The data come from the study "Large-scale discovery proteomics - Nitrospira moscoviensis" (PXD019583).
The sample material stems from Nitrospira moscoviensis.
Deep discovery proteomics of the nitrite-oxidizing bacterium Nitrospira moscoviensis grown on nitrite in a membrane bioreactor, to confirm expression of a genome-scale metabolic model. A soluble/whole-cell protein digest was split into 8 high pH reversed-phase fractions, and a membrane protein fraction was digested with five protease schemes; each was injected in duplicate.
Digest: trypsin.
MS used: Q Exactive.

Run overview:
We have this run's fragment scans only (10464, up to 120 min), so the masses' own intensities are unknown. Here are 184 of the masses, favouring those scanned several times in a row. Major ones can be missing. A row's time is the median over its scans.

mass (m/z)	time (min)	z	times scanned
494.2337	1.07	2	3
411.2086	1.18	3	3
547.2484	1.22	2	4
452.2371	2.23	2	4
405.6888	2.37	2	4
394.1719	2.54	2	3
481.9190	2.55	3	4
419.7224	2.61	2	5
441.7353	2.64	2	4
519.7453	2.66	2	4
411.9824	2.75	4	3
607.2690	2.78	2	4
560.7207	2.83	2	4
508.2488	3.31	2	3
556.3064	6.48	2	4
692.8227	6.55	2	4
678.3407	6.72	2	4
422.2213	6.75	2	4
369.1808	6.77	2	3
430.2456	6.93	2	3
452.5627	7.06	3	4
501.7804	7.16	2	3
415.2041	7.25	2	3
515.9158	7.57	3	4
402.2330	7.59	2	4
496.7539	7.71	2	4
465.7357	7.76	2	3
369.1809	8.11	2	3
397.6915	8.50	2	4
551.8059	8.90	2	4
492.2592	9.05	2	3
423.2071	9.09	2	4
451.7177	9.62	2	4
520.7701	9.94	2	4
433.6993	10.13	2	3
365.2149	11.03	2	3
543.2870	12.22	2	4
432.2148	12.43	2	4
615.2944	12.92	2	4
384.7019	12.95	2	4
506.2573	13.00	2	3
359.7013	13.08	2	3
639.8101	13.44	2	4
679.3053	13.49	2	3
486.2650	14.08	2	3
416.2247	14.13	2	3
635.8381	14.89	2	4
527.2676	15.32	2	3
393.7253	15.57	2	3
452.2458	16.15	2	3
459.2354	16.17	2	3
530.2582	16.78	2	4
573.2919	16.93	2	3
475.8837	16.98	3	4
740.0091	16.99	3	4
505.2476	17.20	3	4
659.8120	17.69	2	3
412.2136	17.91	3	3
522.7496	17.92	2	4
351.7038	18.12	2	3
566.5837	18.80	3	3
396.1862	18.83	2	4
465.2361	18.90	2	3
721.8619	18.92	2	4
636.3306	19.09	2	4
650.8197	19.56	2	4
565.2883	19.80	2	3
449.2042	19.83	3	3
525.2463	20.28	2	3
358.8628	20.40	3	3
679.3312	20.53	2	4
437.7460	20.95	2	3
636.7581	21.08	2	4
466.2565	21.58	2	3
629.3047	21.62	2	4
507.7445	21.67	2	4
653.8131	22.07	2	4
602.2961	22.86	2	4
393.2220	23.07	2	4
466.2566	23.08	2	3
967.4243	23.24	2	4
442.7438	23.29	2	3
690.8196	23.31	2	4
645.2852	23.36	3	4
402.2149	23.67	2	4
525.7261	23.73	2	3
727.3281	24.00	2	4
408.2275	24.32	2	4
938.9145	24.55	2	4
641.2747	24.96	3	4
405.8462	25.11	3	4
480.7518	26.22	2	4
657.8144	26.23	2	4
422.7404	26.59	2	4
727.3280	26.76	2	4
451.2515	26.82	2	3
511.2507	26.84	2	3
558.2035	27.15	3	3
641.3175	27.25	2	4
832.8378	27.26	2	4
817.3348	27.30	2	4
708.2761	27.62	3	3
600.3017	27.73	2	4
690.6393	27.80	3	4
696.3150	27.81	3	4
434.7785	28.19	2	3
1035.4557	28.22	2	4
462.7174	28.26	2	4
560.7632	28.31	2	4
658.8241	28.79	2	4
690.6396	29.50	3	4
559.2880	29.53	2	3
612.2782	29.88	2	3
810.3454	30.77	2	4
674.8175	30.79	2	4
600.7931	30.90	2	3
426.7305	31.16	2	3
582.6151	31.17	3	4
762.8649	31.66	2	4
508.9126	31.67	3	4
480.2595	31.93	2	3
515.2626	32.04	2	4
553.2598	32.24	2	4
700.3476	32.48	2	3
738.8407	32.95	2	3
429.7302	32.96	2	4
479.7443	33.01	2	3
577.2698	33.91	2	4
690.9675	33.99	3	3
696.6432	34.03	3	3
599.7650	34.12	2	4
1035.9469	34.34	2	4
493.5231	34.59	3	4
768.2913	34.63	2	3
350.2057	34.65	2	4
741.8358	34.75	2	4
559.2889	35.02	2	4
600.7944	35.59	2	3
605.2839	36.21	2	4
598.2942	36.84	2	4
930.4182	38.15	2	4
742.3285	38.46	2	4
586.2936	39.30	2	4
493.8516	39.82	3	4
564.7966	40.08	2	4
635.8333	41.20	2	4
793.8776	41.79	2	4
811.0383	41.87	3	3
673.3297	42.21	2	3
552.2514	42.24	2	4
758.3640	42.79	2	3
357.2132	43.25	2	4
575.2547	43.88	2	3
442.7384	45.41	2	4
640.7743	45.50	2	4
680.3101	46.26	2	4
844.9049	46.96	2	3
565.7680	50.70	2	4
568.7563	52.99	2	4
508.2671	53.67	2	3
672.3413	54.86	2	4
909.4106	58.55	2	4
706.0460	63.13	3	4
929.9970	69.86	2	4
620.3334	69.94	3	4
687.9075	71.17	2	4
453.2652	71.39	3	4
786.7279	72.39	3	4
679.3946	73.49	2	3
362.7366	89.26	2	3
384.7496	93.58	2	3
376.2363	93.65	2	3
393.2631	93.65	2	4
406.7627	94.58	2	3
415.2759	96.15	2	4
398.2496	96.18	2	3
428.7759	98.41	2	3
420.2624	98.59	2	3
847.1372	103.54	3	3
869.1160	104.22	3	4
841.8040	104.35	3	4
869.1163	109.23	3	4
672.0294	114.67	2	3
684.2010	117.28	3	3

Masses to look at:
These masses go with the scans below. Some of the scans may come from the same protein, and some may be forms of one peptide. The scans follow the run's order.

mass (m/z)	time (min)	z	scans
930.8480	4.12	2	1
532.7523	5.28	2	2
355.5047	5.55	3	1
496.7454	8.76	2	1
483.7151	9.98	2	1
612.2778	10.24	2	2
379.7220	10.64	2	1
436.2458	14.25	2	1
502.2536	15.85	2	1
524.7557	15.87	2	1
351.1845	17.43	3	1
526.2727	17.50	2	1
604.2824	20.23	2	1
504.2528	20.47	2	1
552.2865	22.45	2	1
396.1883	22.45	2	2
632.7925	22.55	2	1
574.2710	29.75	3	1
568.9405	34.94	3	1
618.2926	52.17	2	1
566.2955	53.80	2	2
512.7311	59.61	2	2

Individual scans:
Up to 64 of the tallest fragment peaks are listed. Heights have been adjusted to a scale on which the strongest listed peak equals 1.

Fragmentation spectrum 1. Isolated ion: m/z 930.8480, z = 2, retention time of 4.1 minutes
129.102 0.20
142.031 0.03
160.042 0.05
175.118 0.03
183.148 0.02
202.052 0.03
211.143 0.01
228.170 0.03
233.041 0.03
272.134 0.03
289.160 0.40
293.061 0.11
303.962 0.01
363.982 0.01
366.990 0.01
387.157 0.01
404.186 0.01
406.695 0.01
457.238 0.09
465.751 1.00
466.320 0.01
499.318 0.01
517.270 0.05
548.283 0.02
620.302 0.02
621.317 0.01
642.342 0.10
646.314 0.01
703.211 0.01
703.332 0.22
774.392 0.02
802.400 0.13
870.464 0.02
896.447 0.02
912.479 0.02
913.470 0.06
Peak identities: no ion series assigned
Best match: no peptide assigned

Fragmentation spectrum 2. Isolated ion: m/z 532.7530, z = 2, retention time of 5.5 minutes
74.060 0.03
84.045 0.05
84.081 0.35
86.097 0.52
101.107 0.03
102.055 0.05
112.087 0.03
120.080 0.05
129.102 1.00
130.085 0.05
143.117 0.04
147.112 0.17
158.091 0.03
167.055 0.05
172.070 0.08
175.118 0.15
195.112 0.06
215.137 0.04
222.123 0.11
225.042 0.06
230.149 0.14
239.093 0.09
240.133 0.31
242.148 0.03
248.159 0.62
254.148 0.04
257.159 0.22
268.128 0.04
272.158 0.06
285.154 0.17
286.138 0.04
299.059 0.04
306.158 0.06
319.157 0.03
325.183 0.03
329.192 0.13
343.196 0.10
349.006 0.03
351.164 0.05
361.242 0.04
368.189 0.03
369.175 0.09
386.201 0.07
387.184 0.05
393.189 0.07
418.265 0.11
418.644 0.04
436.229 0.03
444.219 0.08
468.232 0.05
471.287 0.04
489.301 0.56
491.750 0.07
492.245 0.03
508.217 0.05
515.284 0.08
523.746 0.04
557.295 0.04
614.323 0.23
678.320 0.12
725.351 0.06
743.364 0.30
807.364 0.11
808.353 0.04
Peak identities: 86.097: imm L/I; 84.081: imm K-NH3; 240.133: b2-H2O; 743.364: y7-CH4SO; 614.323: y6-CH4SO; 175.118: y1; 230.149: a2; 329.192: y3-CH4SO; 678.320: y6; 807.364: y7; 369.175: b3-H2O; 444.219: y4-CH4SO; 393.189: y3; 725.351: b7-H2O; 84.045: imm E-H2O; 508.217: y4; 102.055: a1; 387.184: b3; 468.232: y8^2; 557.295: b5; 286.138: int. GLD; 523.746: precursor-H2O^2; 158.091: y1-NH3; 101.107: imm K; 112.087: imm R-NH3
Best match: EKEGLDAM[+15.9949]R
Estimated confidence: confident, 99%
Protein: ATP-citrate lyase, beta subunit (aclB, A0A0K2G827)

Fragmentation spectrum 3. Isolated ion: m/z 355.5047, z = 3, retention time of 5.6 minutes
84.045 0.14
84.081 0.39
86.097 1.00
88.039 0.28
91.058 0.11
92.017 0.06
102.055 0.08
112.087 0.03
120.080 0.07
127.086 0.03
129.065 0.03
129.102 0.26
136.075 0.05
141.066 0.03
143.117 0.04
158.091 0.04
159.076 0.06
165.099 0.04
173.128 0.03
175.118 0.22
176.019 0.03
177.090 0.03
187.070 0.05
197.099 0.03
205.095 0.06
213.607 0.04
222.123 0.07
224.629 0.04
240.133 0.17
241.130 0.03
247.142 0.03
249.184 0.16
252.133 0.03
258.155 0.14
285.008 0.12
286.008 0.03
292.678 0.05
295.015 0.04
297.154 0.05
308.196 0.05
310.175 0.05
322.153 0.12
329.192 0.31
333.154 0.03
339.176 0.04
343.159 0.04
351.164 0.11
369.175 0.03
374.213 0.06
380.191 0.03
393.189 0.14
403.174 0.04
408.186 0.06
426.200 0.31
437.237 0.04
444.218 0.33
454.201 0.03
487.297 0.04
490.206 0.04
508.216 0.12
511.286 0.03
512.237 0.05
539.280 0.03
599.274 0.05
The same neutral mass as scan 2, in a different charge state and at about the same time. Recurring here: that scan's y1, y3 and y4.
Peak identities: 86.097: imm L/I; 84.081: imm K-NH3; 444.218: y4-CH4SO; 329.192: y3-CH4SO; 426.200: b4-H2O; 88.039: imm D; 175.118: y1; 240.133: b2-H2O; 393.189: y3; 84.045: imm E-H2O; 258.155: y2-CH4SO; 322.153: y2; 508.216: y4; 102.055: a1; 159.076: int. EG-CO; 187.070: int. EG; 158.091: y1-NH3; 490.206: y4-H2O; 165.099: y3-CH4SO^2; 539.280: b5-H2O; 112.087: imm R-NH3; 197.099: y3^2; 369.175: b3-H2O
Best match: EKEGLDAM[+15.9949]R
Estimated confidence: confident, 99%
Protein: ATP-citrate lyase, beta subunit (aclB, A0A0K2G827)

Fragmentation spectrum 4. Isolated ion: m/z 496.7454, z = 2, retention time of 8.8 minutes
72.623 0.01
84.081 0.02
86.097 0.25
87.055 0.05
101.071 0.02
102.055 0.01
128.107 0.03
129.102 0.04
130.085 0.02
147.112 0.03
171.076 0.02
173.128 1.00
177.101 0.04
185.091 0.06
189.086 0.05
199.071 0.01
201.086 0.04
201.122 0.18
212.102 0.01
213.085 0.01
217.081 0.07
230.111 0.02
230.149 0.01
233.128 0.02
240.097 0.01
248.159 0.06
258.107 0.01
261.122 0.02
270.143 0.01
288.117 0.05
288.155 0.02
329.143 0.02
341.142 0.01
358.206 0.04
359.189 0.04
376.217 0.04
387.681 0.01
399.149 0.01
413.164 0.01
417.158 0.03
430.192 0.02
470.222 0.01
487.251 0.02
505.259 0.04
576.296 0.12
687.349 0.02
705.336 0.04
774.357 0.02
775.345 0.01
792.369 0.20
Peak identities: 173.128: a2; 86.097: imm L/I; 792.369: y7; 201.122: b2; 576.296: y5; 217.081: int. SE; 248.159: y2; 288.117: int. SEA; 189.086: int. SE-CO; 376.217: y3; 358.206: y3-H2O; 359.189: y3-NH3; 505.259: y4; 201.086: int. EA; 705.336: y6; 129.102: y1-H2O; 147.112: y1; 417.158: int. SEAE; 774.357: y7-H2O; 84.081: imm K-NH3; 101.071: imm Q; 487.251: y4-H2O; 329.143: int. AEQ; 130.085: y1-NH3; 430.192: int. AEQT; 288.155: b3; 230.111: int. QT; 102.055: imm E; 199.071: int. SE-H2O; 258.107: int. EQ; 240.097: int. EQ-H2O; 212.102: int. QT-H2O; 230.149: y2-H2O; 470.222: b5-H2O; 270.143: b3-H2O; 387.681: y7-H2O^2; 775.345: y7-NH3
Best match: SLSEAEQTK
Estimated confidence: confident, 99%
Protein: Lipoprotein (NITMOv2_1899, A0A0K2GBS1)

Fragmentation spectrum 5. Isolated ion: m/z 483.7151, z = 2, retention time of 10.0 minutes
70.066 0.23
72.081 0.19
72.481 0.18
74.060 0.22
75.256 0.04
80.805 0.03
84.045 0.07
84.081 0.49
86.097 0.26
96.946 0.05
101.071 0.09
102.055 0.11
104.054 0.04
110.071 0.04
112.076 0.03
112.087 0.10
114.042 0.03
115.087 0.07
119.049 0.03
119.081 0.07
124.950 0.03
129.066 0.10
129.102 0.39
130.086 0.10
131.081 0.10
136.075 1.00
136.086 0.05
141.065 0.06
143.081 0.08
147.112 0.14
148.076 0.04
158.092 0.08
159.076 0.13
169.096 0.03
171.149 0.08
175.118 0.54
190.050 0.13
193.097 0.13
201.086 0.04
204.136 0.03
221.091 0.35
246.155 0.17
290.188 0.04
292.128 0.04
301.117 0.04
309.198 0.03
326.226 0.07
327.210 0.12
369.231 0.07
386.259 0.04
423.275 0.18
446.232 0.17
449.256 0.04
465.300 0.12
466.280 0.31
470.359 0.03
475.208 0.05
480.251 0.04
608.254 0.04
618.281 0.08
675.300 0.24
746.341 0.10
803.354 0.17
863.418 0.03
Peak identities: 136.075: imm Y; 175.118: y1; 221.091: b2; 675.300: y7; 803.354: y9; 246.155: y2; 446.232: y4; 193.097: a2; 102.055: imm E; 746.341: y8; 112.087: imm R-NH3; 618.281: y6; 158.092: y1-NH3; 84.045: imm E-H2O; 475.208: precursor-NH3^2; 292.128: b3
Best match: YGAGGDAEAR
Estimated confidence: confident, 99%
Protein: Putative alpha-glucosidase (aglA, A0A0K2GHC2)

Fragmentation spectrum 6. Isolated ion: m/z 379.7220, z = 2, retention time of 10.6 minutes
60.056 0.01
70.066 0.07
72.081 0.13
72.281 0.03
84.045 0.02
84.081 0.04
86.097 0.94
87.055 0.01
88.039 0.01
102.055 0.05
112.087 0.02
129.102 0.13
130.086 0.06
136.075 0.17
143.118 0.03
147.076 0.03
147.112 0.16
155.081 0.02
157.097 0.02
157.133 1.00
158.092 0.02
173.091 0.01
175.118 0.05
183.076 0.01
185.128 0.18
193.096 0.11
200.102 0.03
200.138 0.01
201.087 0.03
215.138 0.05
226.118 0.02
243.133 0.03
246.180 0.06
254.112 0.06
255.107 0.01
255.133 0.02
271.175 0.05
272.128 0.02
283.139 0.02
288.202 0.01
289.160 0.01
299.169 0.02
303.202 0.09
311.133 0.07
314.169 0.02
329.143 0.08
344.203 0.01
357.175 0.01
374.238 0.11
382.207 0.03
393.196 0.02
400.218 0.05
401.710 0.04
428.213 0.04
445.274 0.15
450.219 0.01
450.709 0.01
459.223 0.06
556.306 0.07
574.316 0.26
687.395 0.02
Peak identities: 157.133: a2; 86.097: imm L/I; 574.316: y6; 185.128: b2; 147.112: y1; 445.274: y5; 129.102: y1-H2O; 72.081: imm V; 374.238: y4; 303.202: y3; 329.143: int. EAAG; 556.306: y6-H2O; 246.180: y2; 130.086: y1-NH3; 102.055: imm E; 215.138: int. LE-CO; 84.081: imm K-NH3; 201.087: int. EA; 243.133: int. LE; 200.102: int. AAG; 84.045: imm E-H2O; 299.169: int. AAGV; 314.169: b3; 687.395: y7; 157.097: int. GV; 344.203: y7^2; 173.091: int. EA-CO; 183.076: int. EA-H2O
Best match: ALEAAGVK
Estimated confidence: confident, 99%
Protein: Succinate--CoA ligase [ADP-forming] subunit alpha (sucD, A0A0K2G850)

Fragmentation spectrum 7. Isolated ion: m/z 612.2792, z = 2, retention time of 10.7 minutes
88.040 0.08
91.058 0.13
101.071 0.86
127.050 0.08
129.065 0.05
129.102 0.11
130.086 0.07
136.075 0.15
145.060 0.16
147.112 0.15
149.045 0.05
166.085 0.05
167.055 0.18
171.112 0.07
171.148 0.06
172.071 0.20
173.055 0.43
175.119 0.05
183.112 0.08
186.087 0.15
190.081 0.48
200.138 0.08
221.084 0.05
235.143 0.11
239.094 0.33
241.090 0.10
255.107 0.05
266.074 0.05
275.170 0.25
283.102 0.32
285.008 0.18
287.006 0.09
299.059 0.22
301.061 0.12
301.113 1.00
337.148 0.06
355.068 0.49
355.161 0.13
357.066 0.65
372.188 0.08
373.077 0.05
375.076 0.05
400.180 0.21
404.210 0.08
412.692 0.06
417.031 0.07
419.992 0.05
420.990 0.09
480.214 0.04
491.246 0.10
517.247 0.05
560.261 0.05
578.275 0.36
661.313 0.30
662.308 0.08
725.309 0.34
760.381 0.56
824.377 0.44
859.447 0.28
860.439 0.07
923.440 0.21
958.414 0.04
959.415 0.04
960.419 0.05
Peak identities: 301.113: b3; 101.071: imm Q; 760.381: y8-CH4SO; 824.377: y8; 173.055: b2; 578.275: y6; 725.309: y7; 283.102: b3-H2O; 661.313: y7-CH4SO; 859.447: y9-CH4SO; 275.170: y3; 923.440: y9; 400.180: b4; 145.060: a2; 147.112: y1; 129.102: y1-H2O; 491.246: y5; 404.210: y4; 200.138: y2-H2O; 88.040: a1; 372.188: a4; 130.086: y1-NH3; 412.692: y8^2; 560.261: y6-H2O; 517.247: y10-H2O^2
Best match: DGQVVM[+15.9949]SSEGAK
Estimated confidence: confident, 99%
Protein: Lipoprotein (NITMOv2_1899, A0A0K2GBS1)

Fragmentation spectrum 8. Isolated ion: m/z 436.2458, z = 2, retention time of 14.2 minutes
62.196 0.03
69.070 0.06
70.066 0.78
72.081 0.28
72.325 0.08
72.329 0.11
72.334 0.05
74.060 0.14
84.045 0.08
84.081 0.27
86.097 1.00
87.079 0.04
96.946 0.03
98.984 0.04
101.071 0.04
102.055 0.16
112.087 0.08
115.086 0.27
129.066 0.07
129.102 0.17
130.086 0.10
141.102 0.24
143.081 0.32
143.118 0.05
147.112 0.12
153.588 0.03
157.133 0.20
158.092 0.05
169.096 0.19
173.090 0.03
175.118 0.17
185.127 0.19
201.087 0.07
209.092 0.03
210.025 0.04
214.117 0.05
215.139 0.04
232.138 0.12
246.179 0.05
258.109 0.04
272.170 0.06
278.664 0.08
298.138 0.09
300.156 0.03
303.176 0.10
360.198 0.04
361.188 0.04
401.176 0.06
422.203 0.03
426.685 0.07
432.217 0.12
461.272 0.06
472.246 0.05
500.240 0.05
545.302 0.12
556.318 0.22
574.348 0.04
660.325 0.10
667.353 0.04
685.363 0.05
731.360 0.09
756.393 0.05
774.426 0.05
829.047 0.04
Peak identities: 86.097: imm L/I; 70.066: imm P; 72.081: imm V; 84.081: imm K-NH3; 141.102: a2; 169.096: b2; 129.102: y1-H2O; 102.055: imm E; 147.112: y1; 130.086: y1-NH3; 298.138: b3; 84.045: imm E-H2O; 461.272: y5; 774.426: y8; 246.179: y2; 574.348: y6; 300.156: int. EIG
Best match: PAEIGSAVK
Estimated confidence: likely, 80%
Protein: Succinate--CoA ligase [ADP-forming] subunit alpha (sucD, A0A0K2G850), if the peptide is right

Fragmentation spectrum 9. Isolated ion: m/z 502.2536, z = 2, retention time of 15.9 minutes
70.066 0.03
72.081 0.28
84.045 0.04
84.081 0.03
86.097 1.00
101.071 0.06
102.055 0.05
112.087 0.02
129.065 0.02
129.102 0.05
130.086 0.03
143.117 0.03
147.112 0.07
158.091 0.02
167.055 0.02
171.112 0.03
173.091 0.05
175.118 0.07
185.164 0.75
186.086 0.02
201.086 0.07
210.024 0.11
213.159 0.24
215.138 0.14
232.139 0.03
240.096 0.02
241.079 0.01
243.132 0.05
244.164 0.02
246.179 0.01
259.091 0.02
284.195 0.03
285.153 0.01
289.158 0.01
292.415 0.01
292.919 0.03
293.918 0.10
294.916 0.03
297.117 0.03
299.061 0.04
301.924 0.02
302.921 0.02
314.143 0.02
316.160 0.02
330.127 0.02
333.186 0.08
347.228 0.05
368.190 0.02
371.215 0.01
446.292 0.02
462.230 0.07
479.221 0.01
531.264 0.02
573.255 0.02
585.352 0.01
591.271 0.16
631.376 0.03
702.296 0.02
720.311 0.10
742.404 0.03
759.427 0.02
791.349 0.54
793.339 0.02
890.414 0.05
Peak identities: 86.097: imm L/I; 185.164: a2; 791.349: y7; 72.081: imm V; 213.159: b2; 591.271: y5; 720.311: y6; 333.186: y3; 201.086: int. AE; 462.230: y4; 175.118: y1; 173.091: int. AE-CO; 890.414: y8; 102.055: imm E; 84.045: imm E-H2O; 284.195: b3; 232.139: y2; 171.112: int. VA; 143.117: int. VA-CO; 316.160: y3-NH3; 158.091: y1-NH3; 112.087: imm R-NH3; 330.127: int. AEE; 702.296: y6-H2O; 259.091: int. EE; 573.255: y5-H2O; 241.079: int. EE-H2O
Best match: LVAEEETGR
Estimated confidence: confident, 99%
Protein: Mercuric reductase (merA, A0A0K2GIB4)

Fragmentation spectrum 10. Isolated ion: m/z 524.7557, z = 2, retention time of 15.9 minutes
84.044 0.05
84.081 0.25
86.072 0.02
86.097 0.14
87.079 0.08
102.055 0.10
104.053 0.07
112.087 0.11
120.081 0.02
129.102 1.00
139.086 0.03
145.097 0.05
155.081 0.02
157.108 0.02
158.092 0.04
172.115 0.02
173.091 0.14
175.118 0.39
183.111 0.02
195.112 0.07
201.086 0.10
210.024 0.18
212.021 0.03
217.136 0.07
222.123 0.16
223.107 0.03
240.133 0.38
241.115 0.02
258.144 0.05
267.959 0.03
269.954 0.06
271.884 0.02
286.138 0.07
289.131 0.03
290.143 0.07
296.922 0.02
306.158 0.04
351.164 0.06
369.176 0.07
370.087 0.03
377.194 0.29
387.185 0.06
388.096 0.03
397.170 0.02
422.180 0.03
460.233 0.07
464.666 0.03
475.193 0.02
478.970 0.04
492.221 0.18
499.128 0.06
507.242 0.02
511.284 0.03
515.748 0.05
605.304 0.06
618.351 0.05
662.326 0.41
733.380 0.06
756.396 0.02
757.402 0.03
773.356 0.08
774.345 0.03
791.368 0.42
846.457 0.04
Relative to scan 2, this peptide measures about 15.99 Da lighter. Recurring here: that scan's b3 and y1. Moved by the same mass, divided by the ion's charge: scan 2's y3 to 377.194, y4 to 492.221, y6 to 662.326, y7 to 791.368, y8^2 to 460.233.
Peak identities: 791.368: y7; 662.326: y6; 175.118: y1; 240.133: b2-H2O; 377.194: y3; 84.081: imm K-NH3; 492.221: y4; 86.097: imm L/I; 112.087: imm R-NH3; 102.055: a1; 773.356: y7-H2O; 104.053: imm M; 369.176: b3-H2O; 460.233: y8^2; 286.138: int. GLD; 387.185: b3; 605.304: y5; 515.748: precursor-H2O^2; 84.044: imm E-H2O; 258.144: b2; 158.092: y1-NH3; 306.158: y2; 774.345: y7-NH3; 289.131: y2-NH3; 157.108: y1-H2O; 241.115: b2-NH3; 475.193: y4-NH3
Best match: EKEGLDAMR
Estimated confidence: confident, 99%
Protein: ATP-citrate lyase, beta subunit (aclB, A0A0K2G827)

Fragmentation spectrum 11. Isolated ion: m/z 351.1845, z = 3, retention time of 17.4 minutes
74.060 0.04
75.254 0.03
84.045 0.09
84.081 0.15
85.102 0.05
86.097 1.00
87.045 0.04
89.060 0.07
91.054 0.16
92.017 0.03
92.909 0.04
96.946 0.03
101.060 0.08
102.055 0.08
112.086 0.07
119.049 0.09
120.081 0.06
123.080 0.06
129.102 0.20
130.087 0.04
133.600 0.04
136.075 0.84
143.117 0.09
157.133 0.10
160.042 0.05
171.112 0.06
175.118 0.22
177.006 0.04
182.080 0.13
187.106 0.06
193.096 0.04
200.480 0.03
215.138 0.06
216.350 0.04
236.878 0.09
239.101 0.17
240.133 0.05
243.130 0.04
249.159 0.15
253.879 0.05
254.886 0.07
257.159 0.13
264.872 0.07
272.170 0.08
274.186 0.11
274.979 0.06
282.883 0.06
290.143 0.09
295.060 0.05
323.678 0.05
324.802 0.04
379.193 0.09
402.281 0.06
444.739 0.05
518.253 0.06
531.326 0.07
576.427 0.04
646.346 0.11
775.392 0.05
Peak identities: 86.097: imm L/I; 136.075: imm Y; 175.118: y1; 84.081: imm K-NH3; 249.159: a2; 257.159: y2-NH3; 646.346: y5; 274.186: y2; 84.045: imm E-H2O; 379.193: y6-H2O^2; 102.055: imm E; 531.326: y4; 112.086: imm R-NH3; 402.281: y3; 215.138: int. LE-CO; 323.678: y5^2; 444.739: y7^2; 775.392: y6; 243.130: int. LE
Best match: YLEDEKVR
Estimated confidence: confident, 99%
Protein: Mercuric reductase (merA, A0A0K2GIB4)

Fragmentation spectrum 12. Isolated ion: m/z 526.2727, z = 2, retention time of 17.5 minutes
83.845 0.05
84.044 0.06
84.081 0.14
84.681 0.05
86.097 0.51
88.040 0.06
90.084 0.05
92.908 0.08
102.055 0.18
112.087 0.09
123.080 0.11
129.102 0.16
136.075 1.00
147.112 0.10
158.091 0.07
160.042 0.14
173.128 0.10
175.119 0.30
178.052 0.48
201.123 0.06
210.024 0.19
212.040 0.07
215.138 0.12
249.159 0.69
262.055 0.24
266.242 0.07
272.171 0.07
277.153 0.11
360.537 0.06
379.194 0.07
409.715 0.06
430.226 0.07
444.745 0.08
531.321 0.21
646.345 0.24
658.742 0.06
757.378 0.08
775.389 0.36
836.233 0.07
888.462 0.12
The same neutral mass as scan 11, in a different charge state and at about the same time. Recurring here: that scan's y1, y4, y5, y6 and y7^2.
Peak identities: 136.075: imm Y; 249.159: a2; 86.097: imm L/I; 775.389: y6; 175.119: y1; 646.345: y5; 531.321: y4; 102.055: imm E; 84.081: imm K-NH3; 888.462: y7; 277.153: b2; 112.087: imm R-NH3; 757.378: y6-H2O; 444.745: y7^2; 158.091: y1-NH3; 379.194: y6-H2O^2; 88.040: imm D; 84.044: imm E-H2O
Best match: YLEDEKVR
Estimated confidence: confident, 99%
Protein: Mercuric reductase (merA, A0A0K2GIB4)

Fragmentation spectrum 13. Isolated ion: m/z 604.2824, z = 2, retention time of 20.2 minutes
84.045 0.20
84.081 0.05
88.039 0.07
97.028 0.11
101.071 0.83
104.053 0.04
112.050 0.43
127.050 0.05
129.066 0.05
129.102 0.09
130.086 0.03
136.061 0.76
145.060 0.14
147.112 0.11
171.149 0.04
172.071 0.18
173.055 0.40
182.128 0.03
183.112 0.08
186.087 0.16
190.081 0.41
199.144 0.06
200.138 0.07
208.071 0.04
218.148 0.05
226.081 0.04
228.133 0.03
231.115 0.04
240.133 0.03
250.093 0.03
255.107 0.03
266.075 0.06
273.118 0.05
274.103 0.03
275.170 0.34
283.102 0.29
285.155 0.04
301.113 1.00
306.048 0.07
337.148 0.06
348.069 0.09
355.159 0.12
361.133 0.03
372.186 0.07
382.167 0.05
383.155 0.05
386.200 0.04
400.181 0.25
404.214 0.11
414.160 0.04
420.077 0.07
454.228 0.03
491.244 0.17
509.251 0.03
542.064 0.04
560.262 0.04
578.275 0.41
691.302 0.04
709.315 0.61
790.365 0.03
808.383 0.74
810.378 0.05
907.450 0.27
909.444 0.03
Relative to scan 7, this peptide measures about 15.99 Da lighter. Shared peaks include scan 7's b2, b3, b4, y1, y3, y4, y5 and y6. Moved by the same mass: scan 7's y7 to 709.315, y8 to 808.383, y9 to 907.450.
Peak identities: 301.113: b3; 101.071: imm Q; 808.383: y8; 709.315: y7; 578.275: y6; 173.055: b2; 275.170: y3; 283.102: b3-H2O; 907.450: y9; 400.181: b4; 84.045: imm E-H2O; 491.244: y5; 186.087: int. GQ; 145.060: a2; 355.159: y7^2; 147.112: y1; 404.214: y4; 129.102: y1-H2O; 88.039: a1; 200.138: y2-H2O; 372.186: a4; 199.144: int. VV; 218.148: y2; 129.066: int. GA; 84.081: imm K-NH3; 383.155: b4-NH3; 273.118: a3; 382.167: b4-H2O; 285.155: int. GQV; 104.053: imm M; 386.200: y4-H2O; 691.302: y7-H2O; 560.262: y6-H2O; 171.149: int. VV-CO; 231.115: int. VM; 130.086: y1-NH3; 361.133: int. SSEG; 274.103: int. SEG; 509.251: y10-H2O^2; 454.228: y9^2; 228.133: int. QV; 790.365: y8-H2O
Best match: DGQVVMSSEGAK
Estimated confidence: confident, 99%
Protein: Lipoprotein (NITMOv2_1899, A0A0K2GBS1)

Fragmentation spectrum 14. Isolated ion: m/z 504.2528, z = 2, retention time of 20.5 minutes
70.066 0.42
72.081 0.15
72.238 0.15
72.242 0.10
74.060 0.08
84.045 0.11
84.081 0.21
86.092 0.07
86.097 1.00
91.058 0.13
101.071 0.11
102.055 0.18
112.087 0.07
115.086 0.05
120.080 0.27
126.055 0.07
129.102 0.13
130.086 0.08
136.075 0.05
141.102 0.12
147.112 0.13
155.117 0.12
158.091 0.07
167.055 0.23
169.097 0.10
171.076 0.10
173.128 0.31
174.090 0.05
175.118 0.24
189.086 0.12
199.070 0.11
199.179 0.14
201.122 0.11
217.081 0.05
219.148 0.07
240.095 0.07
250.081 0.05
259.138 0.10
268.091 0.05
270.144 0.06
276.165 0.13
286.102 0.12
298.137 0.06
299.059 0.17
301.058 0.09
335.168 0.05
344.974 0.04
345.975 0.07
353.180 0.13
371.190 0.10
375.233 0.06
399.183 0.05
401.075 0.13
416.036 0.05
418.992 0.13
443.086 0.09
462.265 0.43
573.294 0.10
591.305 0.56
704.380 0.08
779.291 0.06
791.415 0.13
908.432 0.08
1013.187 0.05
Peak identities: 86.097: imm L/I; 591.305: y5; 462.265: y4; 173.128: int. SI-CO; 175.118: y1; 102.055: a1; 72.081: imm V; 791.415: y7; 276.165: y2; 286.102: b3-H2O; 189.086: a2; 201.122: int. SI; 199.070: b2-H2O; 84.045: imm E-H2O; 573.294: y5-H2O; 259.138: y2-NH3; 74.060: imm T; 112.087: imm R-NH3; 158.091: y1-NH3; 375.233: y3; 217.081: b2; 399.183: b4-H2O
Best match: ESSIESVTR
Estimated confidence: confident, 99%
Protein: Putative Peptidase M16 (NITMOv2_4602, A0A0K2GJE6)

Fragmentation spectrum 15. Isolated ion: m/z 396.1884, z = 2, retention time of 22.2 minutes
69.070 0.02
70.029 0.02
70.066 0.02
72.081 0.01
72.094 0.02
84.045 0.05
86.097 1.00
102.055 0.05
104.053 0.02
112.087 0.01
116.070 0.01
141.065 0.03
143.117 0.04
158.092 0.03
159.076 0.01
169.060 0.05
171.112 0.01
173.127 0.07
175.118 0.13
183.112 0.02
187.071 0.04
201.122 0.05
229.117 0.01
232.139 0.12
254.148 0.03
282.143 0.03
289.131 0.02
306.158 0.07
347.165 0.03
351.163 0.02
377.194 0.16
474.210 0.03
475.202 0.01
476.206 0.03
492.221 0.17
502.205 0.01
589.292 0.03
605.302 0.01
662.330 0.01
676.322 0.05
Compared with scan 10, this peptide measures about 257.13 Da lighter. Shared peaks include that scan's y1, y2, y3, y4, y5 and y6.
Peak identities: 86.097: imm L/I; 492.221: y4; 377.194: y3; 175.118: y1; 306.158: y2; 84.045: imm E-H2O; 169.060: b2-H2O; 201.122: int. LD-CO; 102.055: a1; 143.117: int. GL-CO; 187.071: b2; 474.210: y4-H2O; 158.092: y1-NH3; 282.143: b3-H2O; 289.131: y2-NH3; 104.053: imm M; 662.330: y6; 112.087: imm R-NH3; 171.112: int. GL; 159.076: a2; 605.302: y5; 229.117: int. LD
Best match: EGLDAMR
Estimated confidence: confident, 99%
Protein: ATP-citrate lyase, beta subunit (aclB, A0A0K2G827)

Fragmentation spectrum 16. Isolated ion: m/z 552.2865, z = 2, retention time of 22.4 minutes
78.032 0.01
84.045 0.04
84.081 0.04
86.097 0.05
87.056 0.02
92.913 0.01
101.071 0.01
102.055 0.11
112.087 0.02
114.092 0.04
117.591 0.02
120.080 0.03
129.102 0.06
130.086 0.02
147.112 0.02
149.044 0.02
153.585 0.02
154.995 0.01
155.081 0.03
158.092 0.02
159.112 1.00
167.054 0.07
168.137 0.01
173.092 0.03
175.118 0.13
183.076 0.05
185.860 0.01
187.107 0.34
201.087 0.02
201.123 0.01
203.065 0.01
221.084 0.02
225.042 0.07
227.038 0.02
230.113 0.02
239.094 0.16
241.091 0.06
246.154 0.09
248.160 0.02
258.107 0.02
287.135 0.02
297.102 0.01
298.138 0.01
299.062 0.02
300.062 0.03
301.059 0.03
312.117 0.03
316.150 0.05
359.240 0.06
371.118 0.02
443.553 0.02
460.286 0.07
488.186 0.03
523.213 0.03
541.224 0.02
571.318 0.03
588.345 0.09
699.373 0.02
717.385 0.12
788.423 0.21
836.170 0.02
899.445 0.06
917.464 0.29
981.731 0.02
Peak identities: 159.112: a2; 187.107: b2; 917.464: y8; 788.423: y7; 175.118: y1; 717.385: y6; 102.055: imm E; 588.345: y5; 246.154: y2; 460.286: y4; 899.445: y8-H2O; 359.240: y3; 86.097: imm L/I; 316.150: b3; 183.076: int. EA-H2O; 84.045: imm E-H2O; 173.092: int. EA-CO; 571.318: y5-NH3; 699.373: y6-H2O; 158.092: y1-NH3; 201.087: int. EA; 258.107: int. EQ; 112.087: imm R-NH3; 230.113: int. QT; 101.071: imm Q; 298.138: b3-H2O
Best match: SVEAEQTLAR
Estimated confidence: confident, 99%
Protein: Uncharacterized protein (NITMOv2_0555, A0A0K2G7P9)

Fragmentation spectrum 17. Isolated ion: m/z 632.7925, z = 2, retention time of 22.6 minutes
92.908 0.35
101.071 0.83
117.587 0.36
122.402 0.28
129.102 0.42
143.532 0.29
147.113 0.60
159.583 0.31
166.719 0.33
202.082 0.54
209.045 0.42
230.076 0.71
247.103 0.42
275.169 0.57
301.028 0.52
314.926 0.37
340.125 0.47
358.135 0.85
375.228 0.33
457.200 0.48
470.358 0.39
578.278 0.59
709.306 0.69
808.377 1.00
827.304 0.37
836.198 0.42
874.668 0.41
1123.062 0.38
Compared with scan 13, this peptide measures about 57.02 Da heavier. Recurring here: that scan's y1, y3, y6, y7 and y8. Shifted by that mass: that scan's b2 to 230.076, b3 to 358.135, b4 to 457.200.
Peak identities: 808.377: y8; 358.135: b3; 101.071: imm Q; 230.076: b2; 709.306: y7; 147.113: y1; 578.278: y6; 275.169: y3; 202.082: a2; 457.200: b4; 340.125: b3-H2O; 129.102: y1-H2O
Best match: [+57.0215]-DGQVVMSSEGAK
Estimated confidence: possible, 60%
Other possibilities: D[+57.0215]GQVVMSSEGAK, unlikely, 10%
Protein: Lipoprotein (NITMOv2_1899, A0A0K2GBS1), if the peptide is right

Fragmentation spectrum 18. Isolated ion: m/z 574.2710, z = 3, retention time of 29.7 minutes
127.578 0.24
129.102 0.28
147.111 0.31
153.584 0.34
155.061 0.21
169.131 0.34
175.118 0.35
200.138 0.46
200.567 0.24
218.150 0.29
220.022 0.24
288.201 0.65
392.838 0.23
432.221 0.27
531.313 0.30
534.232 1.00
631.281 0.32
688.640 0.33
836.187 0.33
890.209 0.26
Peak identities: 534.232: b4; 200.138: y2-H2O; 631.281: b5; 147.111: y1; 531.313: y5; 218.150: y2; 129.102: y1-H2O
Best match: M[+15.9949]RTEPVSDEELAEAK
Estimated confidence: probable, 90%
Protein: Putative Peptidase M16 (NITMOv2_4602, A0A0K2GJE6)

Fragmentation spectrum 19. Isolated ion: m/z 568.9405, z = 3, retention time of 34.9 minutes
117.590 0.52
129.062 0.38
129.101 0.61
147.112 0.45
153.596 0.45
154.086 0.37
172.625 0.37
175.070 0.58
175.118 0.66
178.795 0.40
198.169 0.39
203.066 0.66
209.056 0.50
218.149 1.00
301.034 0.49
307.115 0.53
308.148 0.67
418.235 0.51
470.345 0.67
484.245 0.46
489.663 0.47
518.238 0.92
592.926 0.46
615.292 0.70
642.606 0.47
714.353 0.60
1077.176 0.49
Relative to scan 18, the neutral mass is about 15.99 Da lighter. The peaks in common include that scan's y1 and y2. Shifted by that mass: that scan's b4 to 518.238, b5 to 615.292.
Peak identities: 218.149: y2; 518.238: b4; 615.292: b5; 308.148: b5^2; 129.101: y1-H2O; 714.353: b6; 418.235: y4; 147.112: y1
Best match: MRTEPVSDEELAEAK
Estimated confidence: probable, 90%
Protein: Putative Peptidase M16 (NITMOv2_4602, A0A0K2GJE6)

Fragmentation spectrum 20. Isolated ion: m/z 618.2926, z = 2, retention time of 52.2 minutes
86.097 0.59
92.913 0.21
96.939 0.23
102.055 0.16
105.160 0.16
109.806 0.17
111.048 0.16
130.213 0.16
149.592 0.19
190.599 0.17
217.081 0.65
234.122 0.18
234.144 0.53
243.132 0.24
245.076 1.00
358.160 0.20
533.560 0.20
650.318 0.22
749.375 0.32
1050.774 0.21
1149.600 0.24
Peak identities: 245.076: b2; 217.081: a2; 86.097: imm L/I; 234.144: y2; 749.375: y7; 243.132: int. EL; 650.318: y6; 358.160: b3; 102.055: imm E
Best match: DELEVMAVDSK
Estimated confidence: confident, 99%
Protein: ATP-citrate lyase, beta subunit (aclB, A0A0K2G827)

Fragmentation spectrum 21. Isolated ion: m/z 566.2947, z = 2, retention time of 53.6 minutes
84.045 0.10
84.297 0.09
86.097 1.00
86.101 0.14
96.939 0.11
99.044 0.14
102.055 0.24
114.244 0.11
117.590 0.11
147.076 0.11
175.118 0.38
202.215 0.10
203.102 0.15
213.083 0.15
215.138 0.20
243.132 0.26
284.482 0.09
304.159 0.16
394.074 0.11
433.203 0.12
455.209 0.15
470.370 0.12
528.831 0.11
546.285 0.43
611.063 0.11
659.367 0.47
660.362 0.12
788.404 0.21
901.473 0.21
Peak identities: 86.097: imm L/I; 659.367: y5; 546.285: y4; 175.118: y1; 243.132: int. LE; 102.055: a1; 788.404: y6; 215.138: int. TL; 304.159: y2; 213.083: b2-H2O; 203.102: a2; 455.209: b4-H2O; 433.203: y3; 84.045: imm E-H2O
Best match: ETLEILEER
Estimated confidence: confident, 99%
Protein: Aspartate-semialdehyde dehydrogenase (asd, A0A0K2G9M1)

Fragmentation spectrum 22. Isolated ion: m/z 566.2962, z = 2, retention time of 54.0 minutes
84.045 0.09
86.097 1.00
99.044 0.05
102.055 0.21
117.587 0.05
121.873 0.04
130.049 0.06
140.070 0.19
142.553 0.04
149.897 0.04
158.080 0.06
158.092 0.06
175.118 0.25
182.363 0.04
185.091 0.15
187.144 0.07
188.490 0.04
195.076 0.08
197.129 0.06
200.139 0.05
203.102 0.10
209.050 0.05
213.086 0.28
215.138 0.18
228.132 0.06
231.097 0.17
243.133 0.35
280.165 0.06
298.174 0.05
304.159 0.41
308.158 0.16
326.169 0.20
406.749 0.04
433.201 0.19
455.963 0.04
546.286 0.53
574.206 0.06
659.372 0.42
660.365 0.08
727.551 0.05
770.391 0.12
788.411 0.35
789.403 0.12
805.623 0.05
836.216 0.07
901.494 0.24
Same precursor as scan 21 and at about the same time. Shared peaks include that scan's y1, y2, y3, y4, y5 and y6.
Peak identities: 86.097: imm L/I; 546.286: y4; 659.372: y5; 304.159: y2; 243.133: int. LE; 788.411: y6; 213.086: b2-H2O; 175.118: y1; 901.494: y7; 102.055: a1; 326.169: b3-H2O; 433.201: y3; 215.138: int. TL; 231.097: b2; 203.102: a2; 84.045: imm E-H2O; 187.144: int. TL-CO; 197.129: int. TL-H2O; 158.092: y1-NH3
Best match: ETLEILEER
Estimated confidence: confident, 99%
Protein: Aspartate-semialdehyde dehydrogenase (asd, A0A0K2G9M1)

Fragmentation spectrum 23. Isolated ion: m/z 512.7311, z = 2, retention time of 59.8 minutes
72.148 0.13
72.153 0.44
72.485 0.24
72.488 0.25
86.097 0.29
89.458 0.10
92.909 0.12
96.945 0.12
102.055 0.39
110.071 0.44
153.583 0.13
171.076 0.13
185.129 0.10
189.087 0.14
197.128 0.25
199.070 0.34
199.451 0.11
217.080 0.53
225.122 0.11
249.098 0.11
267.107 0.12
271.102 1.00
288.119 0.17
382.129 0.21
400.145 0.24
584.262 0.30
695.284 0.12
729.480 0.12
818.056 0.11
Peak identities: 271.102: y2; 217.080: int. SE; 110.071: imm H; 102.055: imm E; 199.070: int. SE-H2O; 584.262: y5; 86.097: imm L/I; 197.128: a2; 400.145: y3; 382.129: y3-H2O; 288.119: int. SEA; 189.087: int. SE-CO; 267.107: int. EH; 249.098: int. EH-H2O; 225.122: b2; 185.129: int. AL
Best match: [-17.0265]-QLSEALEHD
Estimated confidence: confident, 98%
Protein: D-beta-D-heptose 7-phosphate kinase, domain I of bifunctional protein HldE (rfaEa, A0A0K2GFG7)

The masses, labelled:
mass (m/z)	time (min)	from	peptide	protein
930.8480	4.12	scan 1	unknown	-
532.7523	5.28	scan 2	EKEGLDAM[+15.9949]R	aclB
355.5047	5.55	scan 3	EKEGLDAM[+15.9949]R	aclB
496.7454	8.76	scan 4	SLSEAEQTK	Lipoprotein (A0A0K2GBS1)
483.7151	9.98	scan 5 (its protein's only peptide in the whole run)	YGAGGDAEAR	aglA (rests on one peptide)
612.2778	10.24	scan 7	DGQVVM[+15.9949]SSEGAK	Lipoprotein (A0A0K2GBS1)
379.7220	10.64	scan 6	ALEAAGVK	sucD
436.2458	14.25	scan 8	PAEIGSAVK (uncertain)	sucD, if the peptide is right
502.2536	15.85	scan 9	LVAEEETGR	merA
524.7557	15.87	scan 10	EKEGLDAMR	aclB
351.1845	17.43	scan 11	YLEDEKVR	merA
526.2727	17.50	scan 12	YLEDEKVR	merA
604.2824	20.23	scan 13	DGQVVMSSEGAK	Lipoprotein (A0A0K2GBS1)
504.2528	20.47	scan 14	ESSIESVTR	Putative Peptidase M16 (A0A0K2GJE6)
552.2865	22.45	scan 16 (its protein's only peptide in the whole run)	SVEAEQTLAR	Uncharacterized protein (A0A0K2G7P9) (rests on one peptide)
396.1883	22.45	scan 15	EGLDAMR	aclB
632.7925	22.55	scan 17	[+57.0215]-DGQVVMSSEGAK (uncertain)	Lipoprotein (A0A0K2GBS1), if the peptide is right
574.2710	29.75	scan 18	M[+15.9949]RTEPVSDEELAEAK	Putative Peptidase M16 (A0A0K2GJE6)
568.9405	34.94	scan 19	MRTEPVSDEELAEAK	Putative Peptidase M16 (A0A0K2GJE6)
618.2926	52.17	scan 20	DELEVMAVDSK	aclB
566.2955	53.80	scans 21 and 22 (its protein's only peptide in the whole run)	ETLEILEER	asd (rests on one peptide)
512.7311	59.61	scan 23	[-17.0265]-QLSEALEHD	rfaEa

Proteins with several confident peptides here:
- Scans 2, 3, 10, 15 and 20: 3 peptides of ATP-citrate lyase, beta subunit (aclB, A0A0K2G827). These scans cover residues 236-246 and 362-370 of its 398 residues.
- Scans 4, 7 and 13: 2 peptides of Lipoprotein (NITMOv2_1899, A0A0K2GBS1). These scans cover residues 38-46 and 136-147 of its 199 residues. Scan 17 may belong here too.
- Scans 9, 11 and 12: 2 peptides of Mercuric reductase (merA, A0A0K2GIB4). These scans cover residues 307-314 and 482-490 of its 554 residues.
- Scans 14, 18 and 19: 2 peptides of Putative Peptidase M16 (NITMOv2_4602, A0A0K2GJE6). These scans cover residues 214-222 and 386-400 of its 492 residues.